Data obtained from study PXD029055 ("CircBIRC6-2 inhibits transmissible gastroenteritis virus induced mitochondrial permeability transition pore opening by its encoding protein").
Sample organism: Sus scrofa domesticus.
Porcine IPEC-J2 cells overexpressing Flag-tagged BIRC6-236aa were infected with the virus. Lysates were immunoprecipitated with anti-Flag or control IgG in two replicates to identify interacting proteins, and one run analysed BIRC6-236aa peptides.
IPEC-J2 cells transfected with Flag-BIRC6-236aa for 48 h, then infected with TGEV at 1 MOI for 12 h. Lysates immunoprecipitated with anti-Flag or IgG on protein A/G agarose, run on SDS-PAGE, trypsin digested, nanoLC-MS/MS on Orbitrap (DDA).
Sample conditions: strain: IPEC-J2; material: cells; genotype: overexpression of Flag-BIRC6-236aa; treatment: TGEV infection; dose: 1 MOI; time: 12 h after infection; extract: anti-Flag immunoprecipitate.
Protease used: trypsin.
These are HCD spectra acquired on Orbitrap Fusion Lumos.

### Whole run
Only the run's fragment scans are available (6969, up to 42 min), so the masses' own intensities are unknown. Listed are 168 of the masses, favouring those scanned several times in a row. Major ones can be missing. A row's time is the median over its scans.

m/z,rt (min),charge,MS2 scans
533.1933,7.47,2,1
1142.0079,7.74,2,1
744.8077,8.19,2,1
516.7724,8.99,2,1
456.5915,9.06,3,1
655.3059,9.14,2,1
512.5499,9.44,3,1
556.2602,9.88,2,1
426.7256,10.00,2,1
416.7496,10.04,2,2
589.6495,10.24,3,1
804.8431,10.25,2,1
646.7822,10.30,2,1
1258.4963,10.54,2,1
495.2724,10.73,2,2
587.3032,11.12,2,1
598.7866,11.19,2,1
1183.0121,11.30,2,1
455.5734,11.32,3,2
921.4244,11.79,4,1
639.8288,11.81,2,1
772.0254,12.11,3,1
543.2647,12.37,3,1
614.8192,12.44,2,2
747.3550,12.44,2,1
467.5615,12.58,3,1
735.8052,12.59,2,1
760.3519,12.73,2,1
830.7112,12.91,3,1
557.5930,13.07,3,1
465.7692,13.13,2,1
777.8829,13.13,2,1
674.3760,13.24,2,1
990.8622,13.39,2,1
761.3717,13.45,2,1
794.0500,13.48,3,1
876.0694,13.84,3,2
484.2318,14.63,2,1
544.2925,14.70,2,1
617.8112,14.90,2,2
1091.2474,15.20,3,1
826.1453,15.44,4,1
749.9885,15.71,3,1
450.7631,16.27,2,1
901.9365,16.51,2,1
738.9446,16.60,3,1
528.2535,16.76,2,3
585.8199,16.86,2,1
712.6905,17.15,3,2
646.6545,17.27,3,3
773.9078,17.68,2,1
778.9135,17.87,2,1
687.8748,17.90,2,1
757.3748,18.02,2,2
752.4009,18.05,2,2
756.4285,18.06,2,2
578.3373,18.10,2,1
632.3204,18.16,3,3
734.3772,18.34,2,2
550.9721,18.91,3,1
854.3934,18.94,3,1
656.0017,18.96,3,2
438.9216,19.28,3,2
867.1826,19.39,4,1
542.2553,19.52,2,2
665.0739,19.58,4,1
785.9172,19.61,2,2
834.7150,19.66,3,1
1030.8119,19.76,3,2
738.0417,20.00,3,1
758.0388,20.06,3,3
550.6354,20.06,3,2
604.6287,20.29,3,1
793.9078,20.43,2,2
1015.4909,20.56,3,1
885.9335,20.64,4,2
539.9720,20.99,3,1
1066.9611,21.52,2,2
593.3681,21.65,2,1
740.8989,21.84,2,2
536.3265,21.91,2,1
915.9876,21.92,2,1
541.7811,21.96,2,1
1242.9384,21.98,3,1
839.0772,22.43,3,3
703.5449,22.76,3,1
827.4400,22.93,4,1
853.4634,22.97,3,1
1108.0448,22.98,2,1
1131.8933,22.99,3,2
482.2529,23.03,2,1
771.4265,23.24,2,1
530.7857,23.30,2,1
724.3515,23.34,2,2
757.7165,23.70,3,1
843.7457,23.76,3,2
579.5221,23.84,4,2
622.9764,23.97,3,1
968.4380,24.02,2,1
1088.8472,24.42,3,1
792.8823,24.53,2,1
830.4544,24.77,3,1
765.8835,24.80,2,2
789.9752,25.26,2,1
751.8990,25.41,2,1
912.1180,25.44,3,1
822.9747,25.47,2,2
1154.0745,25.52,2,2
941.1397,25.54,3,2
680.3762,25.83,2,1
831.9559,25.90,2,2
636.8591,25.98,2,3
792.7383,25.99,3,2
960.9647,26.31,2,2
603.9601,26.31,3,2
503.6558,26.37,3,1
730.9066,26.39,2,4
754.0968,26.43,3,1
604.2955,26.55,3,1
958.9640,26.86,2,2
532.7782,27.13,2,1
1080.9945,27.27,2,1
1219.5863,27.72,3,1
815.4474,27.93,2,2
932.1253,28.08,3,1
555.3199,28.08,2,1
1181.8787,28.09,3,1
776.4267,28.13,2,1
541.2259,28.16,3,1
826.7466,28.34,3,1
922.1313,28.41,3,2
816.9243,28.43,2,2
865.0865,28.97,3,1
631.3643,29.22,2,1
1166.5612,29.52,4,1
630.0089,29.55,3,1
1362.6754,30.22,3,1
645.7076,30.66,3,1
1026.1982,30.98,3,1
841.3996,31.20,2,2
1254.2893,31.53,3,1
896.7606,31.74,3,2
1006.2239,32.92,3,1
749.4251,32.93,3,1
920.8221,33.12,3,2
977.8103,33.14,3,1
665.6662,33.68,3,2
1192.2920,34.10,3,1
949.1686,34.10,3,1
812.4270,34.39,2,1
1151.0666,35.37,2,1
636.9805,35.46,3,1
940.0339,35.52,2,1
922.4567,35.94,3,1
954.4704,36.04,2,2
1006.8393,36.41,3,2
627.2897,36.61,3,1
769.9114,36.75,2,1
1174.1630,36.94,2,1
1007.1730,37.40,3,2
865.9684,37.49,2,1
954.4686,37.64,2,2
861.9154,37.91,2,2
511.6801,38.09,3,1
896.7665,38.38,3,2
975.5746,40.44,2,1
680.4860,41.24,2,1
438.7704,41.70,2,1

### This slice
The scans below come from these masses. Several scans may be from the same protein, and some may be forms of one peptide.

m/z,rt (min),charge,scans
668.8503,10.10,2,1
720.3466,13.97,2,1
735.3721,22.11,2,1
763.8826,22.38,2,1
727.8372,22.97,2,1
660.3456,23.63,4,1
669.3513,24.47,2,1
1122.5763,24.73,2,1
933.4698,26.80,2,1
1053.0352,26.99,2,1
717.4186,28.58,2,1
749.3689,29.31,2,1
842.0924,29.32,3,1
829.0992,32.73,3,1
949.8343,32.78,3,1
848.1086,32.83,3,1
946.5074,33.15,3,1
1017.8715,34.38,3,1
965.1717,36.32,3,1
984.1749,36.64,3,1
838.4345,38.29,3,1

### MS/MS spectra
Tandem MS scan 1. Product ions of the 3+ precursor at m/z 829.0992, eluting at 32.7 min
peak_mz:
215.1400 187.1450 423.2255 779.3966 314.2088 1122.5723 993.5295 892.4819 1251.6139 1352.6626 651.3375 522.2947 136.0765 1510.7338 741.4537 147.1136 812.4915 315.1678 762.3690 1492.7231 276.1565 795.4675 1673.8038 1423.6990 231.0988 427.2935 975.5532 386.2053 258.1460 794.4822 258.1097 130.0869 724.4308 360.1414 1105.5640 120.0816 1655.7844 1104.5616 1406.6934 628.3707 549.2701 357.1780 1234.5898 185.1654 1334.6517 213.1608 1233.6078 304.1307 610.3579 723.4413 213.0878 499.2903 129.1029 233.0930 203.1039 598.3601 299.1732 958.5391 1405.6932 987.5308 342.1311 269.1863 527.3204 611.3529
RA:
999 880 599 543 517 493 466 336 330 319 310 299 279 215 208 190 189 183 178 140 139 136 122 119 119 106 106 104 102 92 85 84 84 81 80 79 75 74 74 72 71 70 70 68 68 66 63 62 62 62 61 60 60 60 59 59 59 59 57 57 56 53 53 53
Possible peptides:
  TLVLSNLAYSATEETLQEVFEK (0.99)
Protein: Nucleolin (A0A480E602)
Annotated peaks:
147.11: y1 +K
276.16: y2 +E
423.23: y3 +F
522.29: y4 +V
651.34: y5 +E
779.40: y6 +Q
892.48: y7 +L
993.53: y8 +T
1122.57: y9 +E
1251.61: y10 +E
1352.66: y11 +T
1423.70: y12 +A
1510.73: y13 +S
1673.80: y14 +Y
215.14: b2 +TL
314.21: b3 +V
427.29: b4 +L
628.37: b6 +SN
741.45: b7 +L
812.49: b8 +A
975.55: b9 +Y
129.10: y1-18
130.09: y1-17
258.15: y2-18
762.37: y6-17
1104.56: y9-18
1233.61: y10-18
1234.59: y10-17
1334.65: y11-18
1405.69: y12-18
1655.78: y14-18
610.36: b6-18
723.44: b7-18
724.43: b7-17
794.48: b8-18
795.47: b8-17
187.15: a2
185.17: LV-28 internal
203.10: TE-28 internal
213.09: TE-18 internal
213.16: LV internal
231.10: TE internal
258.11: QE internal
299.17: NLA internal
315.17: LSN internal
342.13: TEE-18 internal
357.18: QEV internal
360.14: TEE internal
386.21: SNLA internal
120.08: imm F
136.08: imm Y
1105.56: y9-18 iso1
1406.69: y12-18 iso1

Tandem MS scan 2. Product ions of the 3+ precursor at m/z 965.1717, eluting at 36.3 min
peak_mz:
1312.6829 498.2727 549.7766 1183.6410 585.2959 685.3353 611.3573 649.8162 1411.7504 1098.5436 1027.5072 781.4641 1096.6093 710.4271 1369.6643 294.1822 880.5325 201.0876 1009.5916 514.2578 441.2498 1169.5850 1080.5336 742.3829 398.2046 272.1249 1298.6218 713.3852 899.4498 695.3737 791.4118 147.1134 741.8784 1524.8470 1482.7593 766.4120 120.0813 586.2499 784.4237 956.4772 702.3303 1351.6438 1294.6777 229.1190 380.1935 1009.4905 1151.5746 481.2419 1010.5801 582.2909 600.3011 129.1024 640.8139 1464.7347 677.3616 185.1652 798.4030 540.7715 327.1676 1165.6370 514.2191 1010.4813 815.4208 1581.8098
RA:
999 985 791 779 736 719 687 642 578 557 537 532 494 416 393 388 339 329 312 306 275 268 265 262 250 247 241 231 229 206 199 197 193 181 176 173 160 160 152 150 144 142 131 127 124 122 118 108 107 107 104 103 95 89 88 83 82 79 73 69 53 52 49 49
Possible peptides:
  TGPAATTLADGAAAEALVESSEVAVIGFFK (0.99)
Protein: Protein disulfide-isomerase (P4HB, A0A8D1DZH8)
Annotated peaks:
147.11: y1 +K
294.18: y2 +F
441.25: y3 +F
498.27: y4 +G
611.36: y5 +I
710.43: y6 +V
781.46: y7 +A
880.53: y8 +V
1096.61: y10 +SE
1183.64: y11 +S
1312.68: y12 +E
1411.75: y13 +V
1524.85: y14 +L
327.17: b4
398.20: b5 +A
600.30: b7 +TT
713.39: b8 +L
784.42: b9 +A
899.45: b10 +D
956.48: b11 +G
1027.51: b12 +A
1098.54: b13 +A
1169.59: b14 +A
1298.62: b15 +E
1369.66: b16 +A
1482.76: b17 +L
1581.81: b18 +V
129.10: y1-18
1165.64: y11-18
1294.68: y12-18
380.19: b5-18
481.24: b6-18
582.29: b7-18
695.37: b8-18
766.41: b9-18
1009.49: b12-18
1080.53: b13-18
1151.57: b14-18
1351.64: b16-18
1464.73: b17-18
201.09: AE internal
229.12: VE internal
272.12: AAE internal
120.08: imm F

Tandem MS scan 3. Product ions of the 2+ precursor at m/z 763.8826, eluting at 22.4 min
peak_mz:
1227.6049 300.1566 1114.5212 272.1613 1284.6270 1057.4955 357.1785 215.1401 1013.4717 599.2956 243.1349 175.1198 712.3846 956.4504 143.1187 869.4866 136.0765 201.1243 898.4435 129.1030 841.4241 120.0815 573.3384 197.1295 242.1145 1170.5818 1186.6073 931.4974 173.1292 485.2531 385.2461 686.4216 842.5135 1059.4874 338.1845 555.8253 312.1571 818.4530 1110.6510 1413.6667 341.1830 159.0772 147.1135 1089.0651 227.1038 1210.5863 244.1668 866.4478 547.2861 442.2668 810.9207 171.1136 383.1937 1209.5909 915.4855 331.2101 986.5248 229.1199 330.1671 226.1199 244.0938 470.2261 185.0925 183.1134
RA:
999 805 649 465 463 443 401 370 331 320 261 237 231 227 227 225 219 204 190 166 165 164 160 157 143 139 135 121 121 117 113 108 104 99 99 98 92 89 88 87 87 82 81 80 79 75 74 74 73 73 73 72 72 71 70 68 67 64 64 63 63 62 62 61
Possible peptides:
  LE(cam)GLTDEINFYR (0.45)
  (cam)-LEGLTDEINFYR (0.20)
Protein: Keratin, type II cytoskeletal 8 (A0A480KAI2) (or a close relative), if the peptide is right
Annotated peaks for the first candidate:
175.12: y1 +R
338.18: y2 +Y
485.25: y3 +F
599.30: y4 +N
712.38: y5 +I
841.42: y6 +E
956.45: y7 +D
1057.50: y8 +T
1170.58: y9 +L
1227.60: y10 +G
1413.67: y11 +E(cam)
300.16: b2 +LE(cam)
357.18: b3 +G
1209.59: y10-18
1210.59: y10-17
272.16: a2
143.12: GL-28 internal
171.11: GL internal
197.13: LT-18 internal
215.14: LT internal
243.13: EI internal
244.09: E(cam)G internal
312.16: LTD-18 internal
330.17: LTD internal
120.08: imm F
136.08: imm Y

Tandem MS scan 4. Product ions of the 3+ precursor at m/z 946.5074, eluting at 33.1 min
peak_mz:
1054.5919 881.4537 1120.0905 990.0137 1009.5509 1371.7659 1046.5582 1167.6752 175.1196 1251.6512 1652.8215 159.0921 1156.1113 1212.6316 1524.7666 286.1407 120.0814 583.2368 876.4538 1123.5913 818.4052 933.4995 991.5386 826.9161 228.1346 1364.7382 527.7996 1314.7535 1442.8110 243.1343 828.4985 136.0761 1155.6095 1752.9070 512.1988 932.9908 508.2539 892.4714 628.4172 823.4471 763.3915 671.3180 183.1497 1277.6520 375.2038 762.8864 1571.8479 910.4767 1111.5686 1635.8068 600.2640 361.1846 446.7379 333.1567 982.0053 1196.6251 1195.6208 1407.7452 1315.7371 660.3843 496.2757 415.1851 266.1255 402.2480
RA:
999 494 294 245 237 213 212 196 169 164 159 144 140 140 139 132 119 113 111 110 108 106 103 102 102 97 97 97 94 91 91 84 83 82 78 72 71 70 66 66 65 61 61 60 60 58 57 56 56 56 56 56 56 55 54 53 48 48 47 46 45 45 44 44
Possible peptides:
  GHAAPILYSVWAEAGFLPEAELLNLR (0.99)
Protein: Transketolase (TKT, A0A8D2BKD7)
Annotated peaks:
175.12: y1 +R
402.25: y3 +NL
628.42: y5 +LL
828.50: y7 +AE
1054.59: y9 +PE
527.80: y9^2
1167.68: y10 +L
1314.75: y11 +F
1371.77: y12 +G
1442.81: y13 +A
1571.85: y14 +E
266.13: b3 +GHA
660.38: b7
823.45: b8 +Y
910.48: b9 +S
1009.55: b10 +V
1195.62: b11 +W
892.47: b17^2
446.74: b9-18^2
991.54: b10-18
496.28: b10-18^2
1652.82: b16-18
826.92: b16-18^2
228.13: LN internal
243.13: EL internal
120.08: imm F
136.08: imm Y
159.09: imm W
1196.63: b11 iso1
Probable co-eluting peptide: GDLENAFLNLVQC(cam)IQNKPLYFADR [z=3] - b3 286.14, y3 361.18, b4 415.19, y4 508.25, b6 600.26, y5 671.32, y7 881.45, y9 1123.59, y10 1251.65, y11 1364.74, y12 1524.77

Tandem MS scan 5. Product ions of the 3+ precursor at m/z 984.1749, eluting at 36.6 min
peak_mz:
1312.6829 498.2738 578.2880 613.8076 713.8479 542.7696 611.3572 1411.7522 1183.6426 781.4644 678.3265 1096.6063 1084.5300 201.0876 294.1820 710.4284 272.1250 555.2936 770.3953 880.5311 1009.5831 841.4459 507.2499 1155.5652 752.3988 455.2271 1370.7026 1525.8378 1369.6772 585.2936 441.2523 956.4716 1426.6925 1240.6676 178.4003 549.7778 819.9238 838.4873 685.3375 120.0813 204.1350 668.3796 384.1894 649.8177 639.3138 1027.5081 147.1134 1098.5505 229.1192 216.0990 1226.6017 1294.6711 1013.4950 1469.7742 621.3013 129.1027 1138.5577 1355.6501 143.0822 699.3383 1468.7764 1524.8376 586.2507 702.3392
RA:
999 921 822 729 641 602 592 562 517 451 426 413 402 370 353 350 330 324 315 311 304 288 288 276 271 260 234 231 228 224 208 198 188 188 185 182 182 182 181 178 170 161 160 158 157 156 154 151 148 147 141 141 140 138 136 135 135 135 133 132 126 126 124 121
Possible peptides: unassigned

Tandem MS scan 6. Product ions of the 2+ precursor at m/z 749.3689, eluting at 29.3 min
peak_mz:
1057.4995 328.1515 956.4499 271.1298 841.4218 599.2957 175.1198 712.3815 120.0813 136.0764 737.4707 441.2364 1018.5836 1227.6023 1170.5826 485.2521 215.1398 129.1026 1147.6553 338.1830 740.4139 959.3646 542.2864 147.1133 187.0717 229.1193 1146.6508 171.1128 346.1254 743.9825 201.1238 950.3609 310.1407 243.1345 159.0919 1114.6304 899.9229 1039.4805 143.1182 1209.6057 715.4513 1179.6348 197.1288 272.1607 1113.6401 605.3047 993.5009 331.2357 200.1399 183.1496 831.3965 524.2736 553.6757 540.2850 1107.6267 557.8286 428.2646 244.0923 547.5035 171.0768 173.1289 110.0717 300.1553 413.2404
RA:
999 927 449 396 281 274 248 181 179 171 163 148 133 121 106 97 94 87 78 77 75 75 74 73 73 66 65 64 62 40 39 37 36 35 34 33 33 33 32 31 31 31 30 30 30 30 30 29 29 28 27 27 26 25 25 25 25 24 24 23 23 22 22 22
Possible peptides:
  (fo)-LEGLTDEINFYR (0.85)
Protein: Keratin, type II cytoskeletal 8 (A0A480KAI2) (or a close relative)
Annotated peaks:
175.12: y1 +R
338.18: y2 +Y
485.25: y3 +F
599.30: y4 +N
712.38: y5 +I
841.42: y6 +E
956.45: y7 +D
1057.50: y8 +T
1170.58: y9 +L
1227.60: y10 +G
271.13: b2 +(fo)-LE
328.15: b3 +G
441.24: b4 +L
542.29: b5 +T
1039.48: y8-18
605.30: y10-18^2
310.14: b3-18
524.27: b5-18
243.13: a2
300.16: a3
413.24: a4
143.12: GL-28 internal
171.11: GL internal
187.07: EG internal
197.13: LT-18 internal
215.14: LT internal
272.16: GLT internal
346.13: TDE internal
120.08: imm F
136.08: imm Y

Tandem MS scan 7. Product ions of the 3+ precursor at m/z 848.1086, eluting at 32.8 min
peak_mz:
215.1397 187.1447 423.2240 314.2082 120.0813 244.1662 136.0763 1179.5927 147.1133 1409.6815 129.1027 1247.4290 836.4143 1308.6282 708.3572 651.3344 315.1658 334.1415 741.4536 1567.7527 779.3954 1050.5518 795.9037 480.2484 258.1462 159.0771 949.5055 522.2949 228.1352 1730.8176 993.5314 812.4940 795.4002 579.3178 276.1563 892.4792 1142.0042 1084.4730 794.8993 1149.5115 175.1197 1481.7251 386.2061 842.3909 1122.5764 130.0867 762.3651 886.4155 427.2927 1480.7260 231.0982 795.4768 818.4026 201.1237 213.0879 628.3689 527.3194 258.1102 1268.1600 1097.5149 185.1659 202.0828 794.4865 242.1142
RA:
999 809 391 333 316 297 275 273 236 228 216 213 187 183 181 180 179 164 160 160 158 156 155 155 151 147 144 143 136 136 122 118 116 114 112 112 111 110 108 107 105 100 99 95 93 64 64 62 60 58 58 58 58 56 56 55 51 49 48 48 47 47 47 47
Possible peptides:
  TLVLSNLAYSATEE(cam)TLQEVFEK (0.35)
  TLVLSNLAYSATEETLQE(cam)VFEK (0.20)
  TLVLSNLAYSATE(cam)ETLQEVFEK (0.15)
Protein: Nucleolin (A0A480E602), if the peptide is right
Annotated peaks for the first candidate:
147.11: y1 +K
276.16: y2 +E
423.22: y3 +F
522.29: y4 +V
651.33: y5 +E
779.40: y6 +Q
892.48: y7 +L
993.53: y8 +T
1179.59: y9 +E(cam)
1308.63: y10 +E
1409.68: y11 +T
1480.73: y12 +A
1567.75: y13 +S
1730.82: y14 +Y
215.14: b2 +TL
314.21: b3 +V
427.29: b4 +L
628.37: b6 +SN
741.45: b7 +L
812.49: b8 +A
129.10: y1-18
130.09: y1-17
258.15: y2-18
762.37: y6-17
794.49: b8-18
187.14: a2
159.08: SA internal
201.12: LS internal
202.08: SN internal
213.09: TE-18 internal
228.14: NL internal
231.10: TE internal
258.11: QE internal
315.17: LSN internal
386.21: SNLA internal
120.08: imm F
136.08: imm Y
1481.73: y12 iso1

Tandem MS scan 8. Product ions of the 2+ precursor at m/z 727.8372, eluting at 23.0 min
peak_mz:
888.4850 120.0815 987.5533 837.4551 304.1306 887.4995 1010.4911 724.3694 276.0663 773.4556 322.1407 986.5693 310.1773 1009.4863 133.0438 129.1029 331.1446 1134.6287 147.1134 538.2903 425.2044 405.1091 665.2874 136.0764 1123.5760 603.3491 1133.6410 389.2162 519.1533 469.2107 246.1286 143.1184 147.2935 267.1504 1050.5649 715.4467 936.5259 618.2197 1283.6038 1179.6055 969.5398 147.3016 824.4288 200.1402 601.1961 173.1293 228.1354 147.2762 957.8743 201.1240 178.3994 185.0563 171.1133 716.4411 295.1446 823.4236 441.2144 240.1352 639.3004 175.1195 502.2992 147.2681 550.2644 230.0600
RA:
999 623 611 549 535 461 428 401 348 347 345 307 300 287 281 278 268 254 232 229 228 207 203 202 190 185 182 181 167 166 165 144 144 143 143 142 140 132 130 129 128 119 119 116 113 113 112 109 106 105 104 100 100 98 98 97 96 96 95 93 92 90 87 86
Possible peptides:
  C(cam)DENVLWLDYK (0.99)
Protein: Pyruvate kinase (PKM, A0A0B8S031)
Annotated peaks:
147.11: y1 +K
310.18: y2 +Y
425.20: y3 +D
538.29: y4 +L
724.37: y5 +W
837.46: y6 +L
936.53: y7 +V
1050.56: y8 +N
1179.61: y9 +E
276.07: b2 +C(cam)D
405.11: b3 +E
519.15: b4 +N
618.22: b5 +V
129.10: y1-18
601.20: b5-17
133.04: a1
136.08: imm Y

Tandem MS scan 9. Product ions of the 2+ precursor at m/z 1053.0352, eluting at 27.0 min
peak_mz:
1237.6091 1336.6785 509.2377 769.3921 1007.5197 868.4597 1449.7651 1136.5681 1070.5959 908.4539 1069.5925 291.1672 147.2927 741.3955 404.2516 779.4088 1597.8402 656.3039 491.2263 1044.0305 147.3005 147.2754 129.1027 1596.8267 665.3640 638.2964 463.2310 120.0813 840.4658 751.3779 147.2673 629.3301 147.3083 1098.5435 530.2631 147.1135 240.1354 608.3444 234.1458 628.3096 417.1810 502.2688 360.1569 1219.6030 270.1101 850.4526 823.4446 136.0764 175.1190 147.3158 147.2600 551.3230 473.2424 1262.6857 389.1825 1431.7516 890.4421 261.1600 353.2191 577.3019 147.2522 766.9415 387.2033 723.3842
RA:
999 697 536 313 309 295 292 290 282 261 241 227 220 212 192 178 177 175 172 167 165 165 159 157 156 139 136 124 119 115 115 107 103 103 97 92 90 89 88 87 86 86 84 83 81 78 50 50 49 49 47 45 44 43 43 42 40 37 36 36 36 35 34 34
Possible peptides:
  (pyro)-QKGPDFLVTEVENGGFLGSK (0.99)
Protein: Pyruvate kinase (PKM, A0A0B8S031)
Annotated peaks:
147.11: y1 +K
234.15: y2 +S
291.17: y3 +G
404.25: y4 +L
551.32: y5 +F
608.34: y6 +G
665.36: y7 +G
779.41: y8 +N
908.45: y9 +E
1007.52: y10 +V
1136.57: y11 +E
1237.61: y12 +T
1336.68: y13 +V
1449.77: y14 +L
1596.83: y15 +F
240.14: b2 +(pyro)-QK
509.24: b5 +GPD
656.30: b6 +F
769.39: b7 +L
868.46: b8 +V
1098.54: b10 +TE
129.10: y1-18
890.44: y9-18
1219.60: y12-18
1431.75: y14-18
491.23: b5-18
638.30: b6-18
751.38: b7-18
850.45: b8-18
628.31: a6
741.40: a7
840.47: a8
1044.03: precursor-18^2
261.16: FL internal
270.11: GPD internal
360.16: PDF internal
417.18: GPDF internal
473.24: PDFL internal
120.08: imm F
1597.84: y15 iso1

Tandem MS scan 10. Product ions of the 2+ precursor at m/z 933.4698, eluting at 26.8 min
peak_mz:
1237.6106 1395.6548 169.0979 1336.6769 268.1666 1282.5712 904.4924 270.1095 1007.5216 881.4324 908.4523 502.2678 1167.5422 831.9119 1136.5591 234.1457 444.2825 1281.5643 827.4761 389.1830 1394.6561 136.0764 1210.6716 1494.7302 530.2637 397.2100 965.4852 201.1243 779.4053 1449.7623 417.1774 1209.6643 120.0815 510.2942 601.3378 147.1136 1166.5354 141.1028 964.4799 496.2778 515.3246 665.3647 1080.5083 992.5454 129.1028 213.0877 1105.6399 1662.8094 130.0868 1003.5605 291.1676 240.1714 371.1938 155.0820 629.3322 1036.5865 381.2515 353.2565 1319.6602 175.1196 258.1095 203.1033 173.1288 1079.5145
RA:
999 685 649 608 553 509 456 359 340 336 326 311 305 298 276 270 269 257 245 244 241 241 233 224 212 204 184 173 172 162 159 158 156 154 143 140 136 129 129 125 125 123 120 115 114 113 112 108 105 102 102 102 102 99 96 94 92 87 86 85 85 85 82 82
Against scan 9, the neutral mass is about 239.13 Da lighter. Shared peaks include scan 9's y7, y8, y9, y10, y11, y12, y13 and y14. Moved by the same mass: that scan's b5 to 270.11 (b3 here), b6 to 417.18 (b4 here), b7 to 530.26 (b5 here), b8 to 629.33 (b6 here).
Possible peptides:
  GPDFLVTEVENGGFLGSK (0.99)
Protein: Pyruvate kinase (PKM, A0A0B8S031)
Annotated peaks:
147.11: y1 +K
234.15: y2 +S
291.17: y3 +G
665.36: y7
779.41: y8 +N
908.45: y9 +E
1007.52: y10 +V
1136.56: y11 +E
1237.61: y12 +T
1336.68: y13 +V
1449.76: y14 +L
155.08: b2 +GP
270.11: b3 +D
417.18: b4 +F
530.26: b5 +L
629.33: b6 +V
129.10: y1-18
130.09: y1-17
1319.66: y13-17
389.18: a4
502.27: a5
601.34: a6
120.08: imm F

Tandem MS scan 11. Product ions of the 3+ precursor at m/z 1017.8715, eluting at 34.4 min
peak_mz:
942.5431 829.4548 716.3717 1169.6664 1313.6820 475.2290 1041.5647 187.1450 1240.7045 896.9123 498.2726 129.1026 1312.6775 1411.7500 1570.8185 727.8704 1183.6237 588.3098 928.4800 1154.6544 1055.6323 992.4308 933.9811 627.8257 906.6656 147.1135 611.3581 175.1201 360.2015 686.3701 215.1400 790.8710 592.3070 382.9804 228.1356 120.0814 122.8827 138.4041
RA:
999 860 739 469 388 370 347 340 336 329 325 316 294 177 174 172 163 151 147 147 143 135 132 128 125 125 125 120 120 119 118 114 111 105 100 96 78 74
Possible peptides:
  RTGPAATTLADGAAAEALVESSEVAVIGFFK as its M+2 isotope (0.90)
Protein: Protein disulfide-isomerase (P4HB, A0A8D1DZH8)
Annotated peaks:
147.11: y1 +K
498.27: y4 +GFF
611.36: y5 +I
1312.68: y12
1411.75: y13 +V
1183.62: b13
592.31: b13^2
627.83: b14^2 +A
727.87: b16^2 +AE
933.98: b20^2
129.10: y1-18
120.08: imm F
1313.68: y12 iso1

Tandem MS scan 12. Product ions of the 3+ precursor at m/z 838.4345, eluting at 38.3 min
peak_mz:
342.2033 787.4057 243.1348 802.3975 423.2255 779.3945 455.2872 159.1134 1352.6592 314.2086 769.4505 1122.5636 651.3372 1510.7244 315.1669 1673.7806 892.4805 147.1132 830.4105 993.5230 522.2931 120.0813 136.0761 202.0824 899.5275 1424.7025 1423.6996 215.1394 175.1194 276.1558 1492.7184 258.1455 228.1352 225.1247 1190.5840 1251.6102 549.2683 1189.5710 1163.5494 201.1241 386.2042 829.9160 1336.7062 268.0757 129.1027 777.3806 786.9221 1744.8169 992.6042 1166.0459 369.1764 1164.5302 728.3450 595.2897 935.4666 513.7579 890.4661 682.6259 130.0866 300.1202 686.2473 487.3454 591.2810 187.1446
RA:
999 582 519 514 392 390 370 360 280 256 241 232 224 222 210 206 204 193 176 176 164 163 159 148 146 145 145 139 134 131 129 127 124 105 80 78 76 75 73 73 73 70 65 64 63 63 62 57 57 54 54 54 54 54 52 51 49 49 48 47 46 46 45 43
Compared with scan 1, the neutral mass is about 28.01 Da heavier. Shared peaks include scan 1's y7, y8, y9, y10, y11, y12, y13 and y14. Moved by the same mass: that scan's b7 to 769.45.
Possible peptides:
  (fo)-TLVLSNLAYSATEETLQEVFEK (0.90)
Protein: Nucleolin (A0A480E602)
Annotated peaks:
147.11: y1 +K
276.16: y2 +E
423.23: y3 +F
522.29: y4 +V
651.34: y5 +E
779.39: y6 +Q
892.48: y7 +L
993.52: y8 +T
1122.56: y9 +E
1251.61: y10 +E
1352.66: y11 +T
1423.70: y12 +A
1510.72: y13 +S
1673.78: y14 +Y
1744.82: y15 +A
243.13: b2 +(fo)-TL
342.20: b3 +V
455.29: b4 +L
769.45: b7 +SNL
129.10: y1-18
130.09: y1-17
258.15: y2-18
1492.72: y13-18
225.12: b2-18
215.14: a2
314.21: a3
201.12: LS internal
202.08: SN internal
228.14: NL internal
315.17: LSN internal
386.20: SNLA internal
120.08: imm F
136.08: imm Y
1424.70: y12 iso1

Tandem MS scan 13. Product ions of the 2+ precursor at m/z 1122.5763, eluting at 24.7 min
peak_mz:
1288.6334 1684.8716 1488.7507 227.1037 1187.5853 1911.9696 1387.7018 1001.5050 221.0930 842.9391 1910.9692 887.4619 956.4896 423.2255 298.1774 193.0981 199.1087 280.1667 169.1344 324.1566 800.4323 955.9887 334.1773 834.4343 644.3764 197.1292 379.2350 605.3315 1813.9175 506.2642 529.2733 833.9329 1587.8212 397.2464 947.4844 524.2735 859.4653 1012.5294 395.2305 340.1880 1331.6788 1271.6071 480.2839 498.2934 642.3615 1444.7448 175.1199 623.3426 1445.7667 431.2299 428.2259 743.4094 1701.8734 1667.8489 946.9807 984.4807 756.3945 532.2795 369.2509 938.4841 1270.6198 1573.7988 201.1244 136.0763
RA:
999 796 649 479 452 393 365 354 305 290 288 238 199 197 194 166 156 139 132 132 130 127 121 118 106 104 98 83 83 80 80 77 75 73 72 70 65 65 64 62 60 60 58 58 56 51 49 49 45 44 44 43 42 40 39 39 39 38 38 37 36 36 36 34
Possible peptides:
  LGDSGIQELC(cam)QALSQPGTTLR (0.90)
Protein: Ribonuclease inhibitor (RNH1, P10775)
Annotated peaks:
175.12: y1 +R
644.38: y6
859.47: y8 +SQ
1331.68: y12
1444.74: y13 +L
1573.80: y14 +E
1701.87: y15 +Q

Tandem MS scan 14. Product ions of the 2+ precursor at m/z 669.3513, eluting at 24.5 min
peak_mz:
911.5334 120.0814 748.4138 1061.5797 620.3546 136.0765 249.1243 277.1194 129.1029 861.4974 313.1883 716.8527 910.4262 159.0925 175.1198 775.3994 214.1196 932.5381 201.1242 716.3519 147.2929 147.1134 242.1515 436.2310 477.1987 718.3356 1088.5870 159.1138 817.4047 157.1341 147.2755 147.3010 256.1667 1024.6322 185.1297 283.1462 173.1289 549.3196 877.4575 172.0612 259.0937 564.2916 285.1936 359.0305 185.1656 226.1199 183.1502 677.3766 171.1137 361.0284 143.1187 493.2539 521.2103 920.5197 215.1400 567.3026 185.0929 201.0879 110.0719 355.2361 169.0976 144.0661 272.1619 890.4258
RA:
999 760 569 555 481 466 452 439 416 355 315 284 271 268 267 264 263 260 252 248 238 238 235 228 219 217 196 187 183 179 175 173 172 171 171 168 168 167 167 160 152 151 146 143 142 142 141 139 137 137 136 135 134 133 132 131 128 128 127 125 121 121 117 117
Possible peptides:
  FEEALQAIFNR (0.99)
Protein: Unconventional myosin-Id (MYO1D, A0A0B8RTG1)
Annotated peaks:
175.12: y1 +R
436.23: y3 +FN
549.32: y4 +I
620.35: y5 +A
748.41: y6 +Q
861.50: y7 +L
932.54: y8 +A
1061.58: y9 +E
277.12: b2 +FE
477.20: b4 +EA
249.12: a2
313.19: ALQ internal
120.08: imm F

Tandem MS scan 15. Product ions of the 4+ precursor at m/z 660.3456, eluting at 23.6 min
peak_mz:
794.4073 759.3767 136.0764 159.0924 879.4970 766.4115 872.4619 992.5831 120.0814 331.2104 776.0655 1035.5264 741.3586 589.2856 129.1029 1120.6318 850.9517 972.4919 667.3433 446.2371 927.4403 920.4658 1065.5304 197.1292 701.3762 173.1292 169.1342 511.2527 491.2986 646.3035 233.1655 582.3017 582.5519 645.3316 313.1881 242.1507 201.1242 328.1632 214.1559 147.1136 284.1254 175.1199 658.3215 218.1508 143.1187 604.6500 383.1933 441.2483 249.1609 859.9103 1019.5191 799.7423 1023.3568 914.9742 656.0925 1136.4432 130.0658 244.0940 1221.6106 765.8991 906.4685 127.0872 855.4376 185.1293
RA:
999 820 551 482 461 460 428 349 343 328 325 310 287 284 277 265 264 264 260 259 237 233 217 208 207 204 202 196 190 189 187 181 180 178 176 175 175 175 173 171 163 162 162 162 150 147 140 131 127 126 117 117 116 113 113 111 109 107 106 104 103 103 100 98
Possible peptides:
  QLAPVWDQLGEAYKDHEDIVIAK (0.99)
Protein: Protein disulfide-isomerase (P4HB, A0A8D1DZH8)
Annotated peaks:
147.11: y1 +K
218.15: y2 +A
701.38: y12^2
765.90: y13^2 +E
794.41: y14^2 +G
850.95: y15^2 +L
914.97: y16^2 +Q
972.49: y17^2 +D
1065.53: y18^2 +W
776.07: y20^3 +PV
582.30: y20^4
799.74: y21^3 +A
242.15: b2 +QL
313.19: b3 +A
129.10: y1-18
201.12: y2-17
906.47: y16-17^2
491.30: b5-18
920.47: b8-18
214.16: a2
656.09: precursor-17^4
136.08: imm Y
159.09: imm W
582.55: y20^4 iso1

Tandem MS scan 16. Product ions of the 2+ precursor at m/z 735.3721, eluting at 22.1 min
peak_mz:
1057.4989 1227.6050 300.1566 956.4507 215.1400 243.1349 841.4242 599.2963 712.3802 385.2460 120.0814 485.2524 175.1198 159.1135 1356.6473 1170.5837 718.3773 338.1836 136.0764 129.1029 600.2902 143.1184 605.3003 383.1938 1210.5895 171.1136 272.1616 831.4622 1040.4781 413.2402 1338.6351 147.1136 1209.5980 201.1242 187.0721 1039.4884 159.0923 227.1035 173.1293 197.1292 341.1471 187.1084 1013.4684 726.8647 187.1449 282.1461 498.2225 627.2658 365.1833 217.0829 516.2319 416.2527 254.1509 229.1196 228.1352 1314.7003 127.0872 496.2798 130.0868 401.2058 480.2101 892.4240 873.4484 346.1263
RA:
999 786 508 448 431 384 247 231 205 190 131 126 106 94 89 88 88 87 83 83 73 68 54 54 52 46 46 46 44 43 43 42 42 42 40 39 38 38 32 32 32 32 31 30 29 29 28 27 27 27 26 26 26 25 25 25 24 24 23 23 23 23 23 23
Compared with scan 6, the neutral mass is about 27.99 Da lighter. Recurring here: that scan's y3, y4, y5, y6, y7, y8, y9 and y10. Moved by the same mass: scan 6's b2 to 243.13, b3 to 300.16, b4 to 413.24.
Possible peptides:
  LEGLTDEINFYR (0.99)
Protein: Keratin, type II cytoskeletal 8 (A0A480KAI2) (or a close relative)
Annotated peaks:
175.12: y1 +R
338.18: y2 +Y
485.25: y3 +F
599.30: y4 +N
712.38: y5 +I
841.42: y6 +E
956.45: y7 +D
1057.50: y8 +T
1170.58: y9 +L
1227.61: y10 +G
1356.65: y11 +E
243.13: b2 +LE
300.16: b3 +G
413.24: b4 +L
1039.49: y8-18
1040.48: y8-17
1209.60: y10-18
1210.59: y10-17
605.30: y10-18^2
1338.64: y11-18
282.15: b3-18
496.28: b5-18
215.14: a2
272.16: a3
385.25: a4
143.12: GL-28 internal
171.11: GL internal
187.07: EG internal
217.08: TD internal
228.14: IN internal
346.13: TDE internal
401.21: EGLT internal
120.08: imm F
136.08: imm Y

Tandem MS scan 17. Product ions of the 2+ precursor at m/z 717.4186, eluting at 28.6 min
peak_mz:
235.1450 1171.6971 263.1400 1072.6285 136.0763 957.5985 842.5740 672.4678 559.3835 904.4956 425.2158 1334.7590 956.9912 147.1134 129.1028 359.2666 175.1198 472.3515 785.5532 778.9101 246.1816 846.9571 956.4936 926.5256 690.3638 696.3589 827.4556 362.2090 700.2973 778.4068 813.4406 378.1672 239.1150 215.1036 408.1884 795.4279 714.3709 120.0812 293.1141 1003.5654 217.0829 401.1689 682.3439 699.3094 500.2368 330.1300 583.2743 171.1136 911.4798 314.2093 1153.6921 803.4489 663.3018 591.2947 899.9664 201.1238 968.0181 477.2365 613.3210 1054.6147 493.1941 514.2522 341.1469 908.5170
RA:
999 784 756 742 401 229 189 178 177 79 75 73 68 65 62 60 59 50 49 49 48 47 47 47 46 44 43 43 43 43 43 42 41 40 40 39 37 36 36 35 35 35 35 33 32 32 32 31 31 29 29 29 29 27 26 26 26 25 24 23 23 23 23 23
Possible peptides:
  VYVDDGLISLLVK (0.99)
Protein: Pyruvate kinase (PKM, A0A0B8S031)
Annotated peaks:
147.11: y1 +K
246.18: y2 +V
359.27: y3 +L
472.35: y4 +L
559.38: y5 +S
672.47: y6 +I
785.55: y7 +L
842.57: y8 +G
957.60: y9 +D
1072.63: y10 +D
1171.70: y11 +V
1334.76: y12 +Y
263.14: b2 +VY
362.21: b3 +V
477.24: b4 +D
129.10: y1-18
1054.61: y10-18
1153.69: y11-18
235.15: a2
171.11: GL internal
201.12: IS internal
215.10: VD internal
314.21: LIS internal
330.13: VDD internal
378.17: YVD internal
401.17: DDGL internal
493.19: YVDD internal
136.08: imm Y

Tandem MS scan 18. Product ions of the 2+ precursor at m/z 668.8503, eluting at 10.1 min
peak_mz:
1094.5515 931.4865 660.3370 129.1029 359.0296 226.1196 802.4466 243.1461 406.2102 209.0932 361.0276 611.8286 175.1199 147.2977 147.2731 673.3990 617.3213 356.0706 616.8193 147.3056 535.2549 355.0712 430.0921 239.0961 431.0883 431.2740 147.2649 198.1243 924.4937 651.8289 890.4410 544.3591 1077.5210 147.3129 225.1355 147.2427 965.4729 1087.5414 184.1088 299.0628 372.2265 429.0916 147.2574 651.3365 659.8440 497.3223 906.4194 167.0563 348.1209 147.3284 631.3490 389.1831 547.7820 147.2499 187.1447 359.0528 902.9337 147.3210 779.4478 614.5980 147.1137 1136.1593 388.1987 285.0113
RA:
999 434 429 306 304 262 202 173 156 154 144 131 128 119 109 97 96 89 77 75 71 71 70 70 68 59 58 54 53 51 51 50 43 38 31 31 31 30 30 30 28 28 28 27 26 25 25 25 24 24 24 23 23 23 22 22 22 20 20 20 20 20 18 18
Possible peptides:
  NKYEEEIQKR (0.99)
Protein: Keratin, type II cytoskeletal 8 (A0A480KAI2) (or a close relative)
Annotated peaks:
175.12: y1 +R
431.27: y3 +QK
544.36: y4 +I
673.40: y5 +E
802.45: y6 +E
931.49: y7 +E
1094.55: y8 +Y
547.78: y8^2
611.83: y9^2 +K
243.15: b2 +NK
406.21: b3 +Y
535.25: b4 +E
906.42: b7 +EEI
1077.52: y8-17
225.14: b2-18
226.12: b2-17
388.20: b3-18
389.18: b3-17
659.84: precursor-18^2
660.34: precursor-17^2

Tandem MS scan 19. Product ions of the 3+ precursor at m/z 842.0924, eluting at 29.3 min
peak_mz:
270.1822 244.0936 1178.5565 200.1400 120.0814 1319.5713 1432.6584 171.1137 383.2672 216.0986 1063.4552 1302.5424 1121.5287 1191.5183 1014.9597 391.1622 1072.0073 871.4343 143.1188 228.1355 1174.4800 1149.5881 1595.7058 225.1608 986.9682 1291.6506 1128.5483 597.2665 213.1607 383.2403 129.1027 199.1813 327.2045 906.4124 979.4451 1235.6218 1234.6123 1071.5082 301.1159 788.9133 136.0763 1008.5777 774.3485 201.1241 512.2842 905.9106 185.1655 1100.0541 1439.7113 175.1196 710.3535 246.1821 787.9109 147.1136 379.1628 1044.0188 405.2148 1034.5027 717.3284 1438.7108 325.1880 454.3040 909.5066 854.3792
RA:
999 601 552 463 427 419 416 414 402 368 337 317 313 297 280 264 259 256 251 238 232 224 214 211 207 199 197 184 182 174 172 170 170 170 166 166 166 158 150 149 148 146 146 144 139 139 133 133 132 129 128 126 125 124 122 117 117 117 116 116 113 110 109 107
Possible peptides:
  GLVLIAFS(fo)QHLQQC(cam)PYEEHVK (0.70)
Protein: Albumin (ALB, P08835), if the peptide is right
Annotated peaks:
147.11: y1 +K
246.18: y2 +V
383.24: y3 +H
512.28: y4 +E
905.91: y14^2
979.45: y15^2 +F
1014.96: y16^2 +A
171.11: b2 +GL
270.18: b3 +V
383.27: b4 +L
1071.51: b18^2
129.10: y1-18
143.12: a2
391.16: FS(fo)Q internal
120.08: imm F
136.08: imm Y
906.41: y14^2 iso1
1072.01: b18^2 iso1

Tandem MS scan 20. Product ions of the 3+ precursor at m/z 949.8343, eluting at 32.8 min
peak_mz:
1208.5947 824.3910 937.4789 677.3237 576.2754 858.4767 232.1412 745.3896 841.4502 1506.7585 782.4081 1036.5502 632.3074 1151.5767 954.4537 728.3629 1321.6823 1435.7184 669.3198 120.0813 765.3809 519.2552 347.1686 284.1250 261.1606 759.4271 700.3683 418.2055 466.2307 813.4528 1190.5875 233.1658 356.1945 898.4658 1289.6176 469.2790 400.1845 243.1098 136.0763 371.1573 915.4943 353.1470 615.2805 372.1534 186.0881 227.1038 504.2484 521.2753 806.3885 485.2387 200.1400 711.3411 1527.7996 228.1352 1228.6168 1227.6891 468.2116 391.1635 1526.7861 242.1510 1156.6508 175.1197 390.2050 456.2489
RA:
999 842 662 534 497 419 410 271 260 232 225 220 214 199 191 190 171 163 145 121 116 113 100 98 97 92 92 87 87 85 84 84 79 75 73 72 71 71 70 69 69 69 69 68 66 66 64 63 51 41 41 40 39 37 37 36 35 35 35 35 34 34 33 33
Possible peptides:
  LFENQLIGPESIANIGDVLFTGTADGR (0.90)
Protein: Adipocyte plasma membrane-associated protein (APMAP, A0A287A6K7)
Annotated peaks:
175.12: y1 +R
232.14: y2 +G
347.17: y3 +D
418.21: y4 +A
519.26: y5 +T
576.28: y6 +G
677.32: y7 +T
824.39: y8 +F
937.48: y9 +L
1036.55: y10 +V
1151.58: y11 +D
1208.59: y12 +G
1321.68: y13 +I
1435.72: y14 +N
1506.76: y15 +A
261.16: b2 +LF
390.21: b3 +E
504.25: b4 +N
632.31: b5 +Q
745.39: b6 +L
858.48: b7 +I
915.49: b8 +G
1228.62: b11 +PES
1526.79: b14 +IAN
806.39: y8-18
1190.59: y12-18
615.28: b5-17
728.36: b6-17
841.45: b7-17
898.47: b8-17
233.17: a2
186.09: AN internal
200.14: NI-28 internal
227.10: PE internal
228.14: NI internal
242.15: QL internal
243.11: NQ internal
284.13: GPE internal
356.19: NQL internal
371.16: GPES internal
372.15: ENQ internal
391.16: FEN internal
400.18: NIGD internal
469.28: NQLI internal
485.24: ENQL internal
120.08: imm F
1527.80: b14 iso1

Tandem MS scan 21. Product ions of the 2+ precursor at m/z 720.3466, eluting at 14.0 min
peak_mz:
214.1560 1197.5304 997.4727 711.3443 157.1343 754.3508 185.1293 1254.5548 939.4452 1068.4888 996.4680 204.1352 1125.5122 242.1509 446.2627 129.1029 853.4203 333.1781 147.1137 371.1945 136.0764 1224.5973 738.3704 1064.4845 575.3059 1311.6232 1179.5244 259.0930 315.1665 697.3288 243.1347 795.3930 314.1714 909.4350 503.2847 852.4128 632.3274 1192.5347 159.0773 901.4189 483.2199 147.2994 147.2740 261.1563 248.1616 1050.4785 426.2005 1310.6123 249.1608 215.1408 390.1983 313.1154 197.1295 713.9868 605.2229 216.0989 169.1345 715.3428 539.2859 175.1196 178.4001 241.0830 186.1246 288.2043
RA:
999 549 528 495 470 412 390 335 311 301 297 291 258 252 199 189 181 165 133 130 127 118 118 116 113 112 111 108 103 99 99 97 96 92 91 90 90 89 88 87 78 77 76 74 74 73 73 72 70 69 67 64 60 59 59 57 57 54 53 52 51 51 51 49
Possible peptides:
  QSGGLGSVGGSGSFSR (0.90)
Protein: Keratin, type II cytoskeletal 8 (A0A480KAI2) (or a close relative)
Annotated peaks:
175.12: y1 +R
697.33: y7
754.35: y8 +G
853.42: y9 +V
997.47: y11 +GS
1224.60: y14 +GGL
1311.62: y15 +S
216.10: b2 +QS
313.12: b4-17
426.20: b5-17
483.22: b6-17
711.34: precursor-18^2
315.17: SGGL internal

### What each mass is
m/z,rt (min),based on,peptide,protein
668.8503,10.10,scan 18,NKYEEEIQKR,"Keratin, type II cytoskeletal 8 (A0A480KAI2) (or a close relative)"
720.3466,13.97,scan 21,QSGGLGSVGGSGSFSR,"Keratin, type II cytoskeletal 8 (A0A480KAI2) (or a close relative)"
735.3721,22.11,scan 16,LEGLTDEINFYR,"Keratin, type II cytoskeletal 8 (A0A480KAI2) (or a close relative)"
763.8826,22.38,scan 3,LE(cam)GLTDEINFYR (only a guess),"Keratin, type II cytoskeletal 8 (A0A480KAI2) (or a close relative), if the peptide is right"
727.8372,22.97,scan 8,C(cam)DENVLWLDYK,PKM
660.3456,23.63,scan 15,QLAPVWDQLGEAYKDHEDIVIAK,P4HB
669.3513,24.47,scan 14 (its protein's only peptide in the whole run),FEEALQAIFNR,MYO1D (rests on one peptide)
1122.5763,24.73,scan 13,LGDSGIQELC(cam)QALSQPGTTLR,RNH1
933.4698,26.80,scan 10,GPDFLVTEVENGGFLGSK,PKM
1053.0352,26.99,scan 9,(pyro)-QKGPDFLVTEVENGGFLGSK,PKM
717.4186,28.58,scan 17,VYVDDGLISLLVK,PKM
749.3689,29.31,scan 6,(fo)-LEGLTDEINFYR,"Keratin, type II cytoskeletal 8 (A0A480KAI2) (or a close relative)"
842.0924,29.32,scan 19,GLVLIAFS(fo)QHLQQC(cam)PYEEHVK (uncertain),"ALB, if the peptide is right"
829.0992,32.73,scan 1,TLVLSNLAYSATEETLQEVFEK,Nucleolin (A0A480E602)
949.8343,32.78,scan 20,LFENQLIGPESIANIGDVLFTGTADGR,APMAP
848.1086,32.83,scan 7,TLVLSNLAYSATEE(cam)TLQEVFEK (only a guess),"Nucleolin (A0A480E602), if the peptide is right"
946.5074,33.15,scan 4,GHAAPILYSVWAEAGFLPEAELLNLR,TKT
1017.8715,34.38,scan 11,RTGPAATTLADGAAAEALVESSEVAVIGFFK as its M+2 isotope,P4HB
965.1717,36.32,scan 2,TGPAATTLADGAAAEALVESSEVAVIGFFK,P4HB
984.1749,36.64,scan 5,unknown,-
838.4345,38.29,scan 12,(fo)-TLVLSNLAYSATEETLQEVFEK,Nucleolin (A0A480E602)

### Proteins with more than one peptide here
- Scans 2, 11 and 15: 3 peptides of Protein disulfide-isomerase (P4HB, A0A8D1DZH8). These scans cover residues 132-162 and 402-424 of its 623 residues.
- Scans 6, 16, 18 and 21: 3 peptides of Keratin, type II cytoskeletal 8 (A0A480KAI2). These scans cover residues 220-229, 257-268 and 481-496 of its 524 residues. Scan 3 may belong here too.
- Scans 8, 9, 10 and 17: 4 peptides of Pyruvate kinase (PKM, A0A0B8S031). These scans cover residues 152-162 and 174-206 of its 531 residues.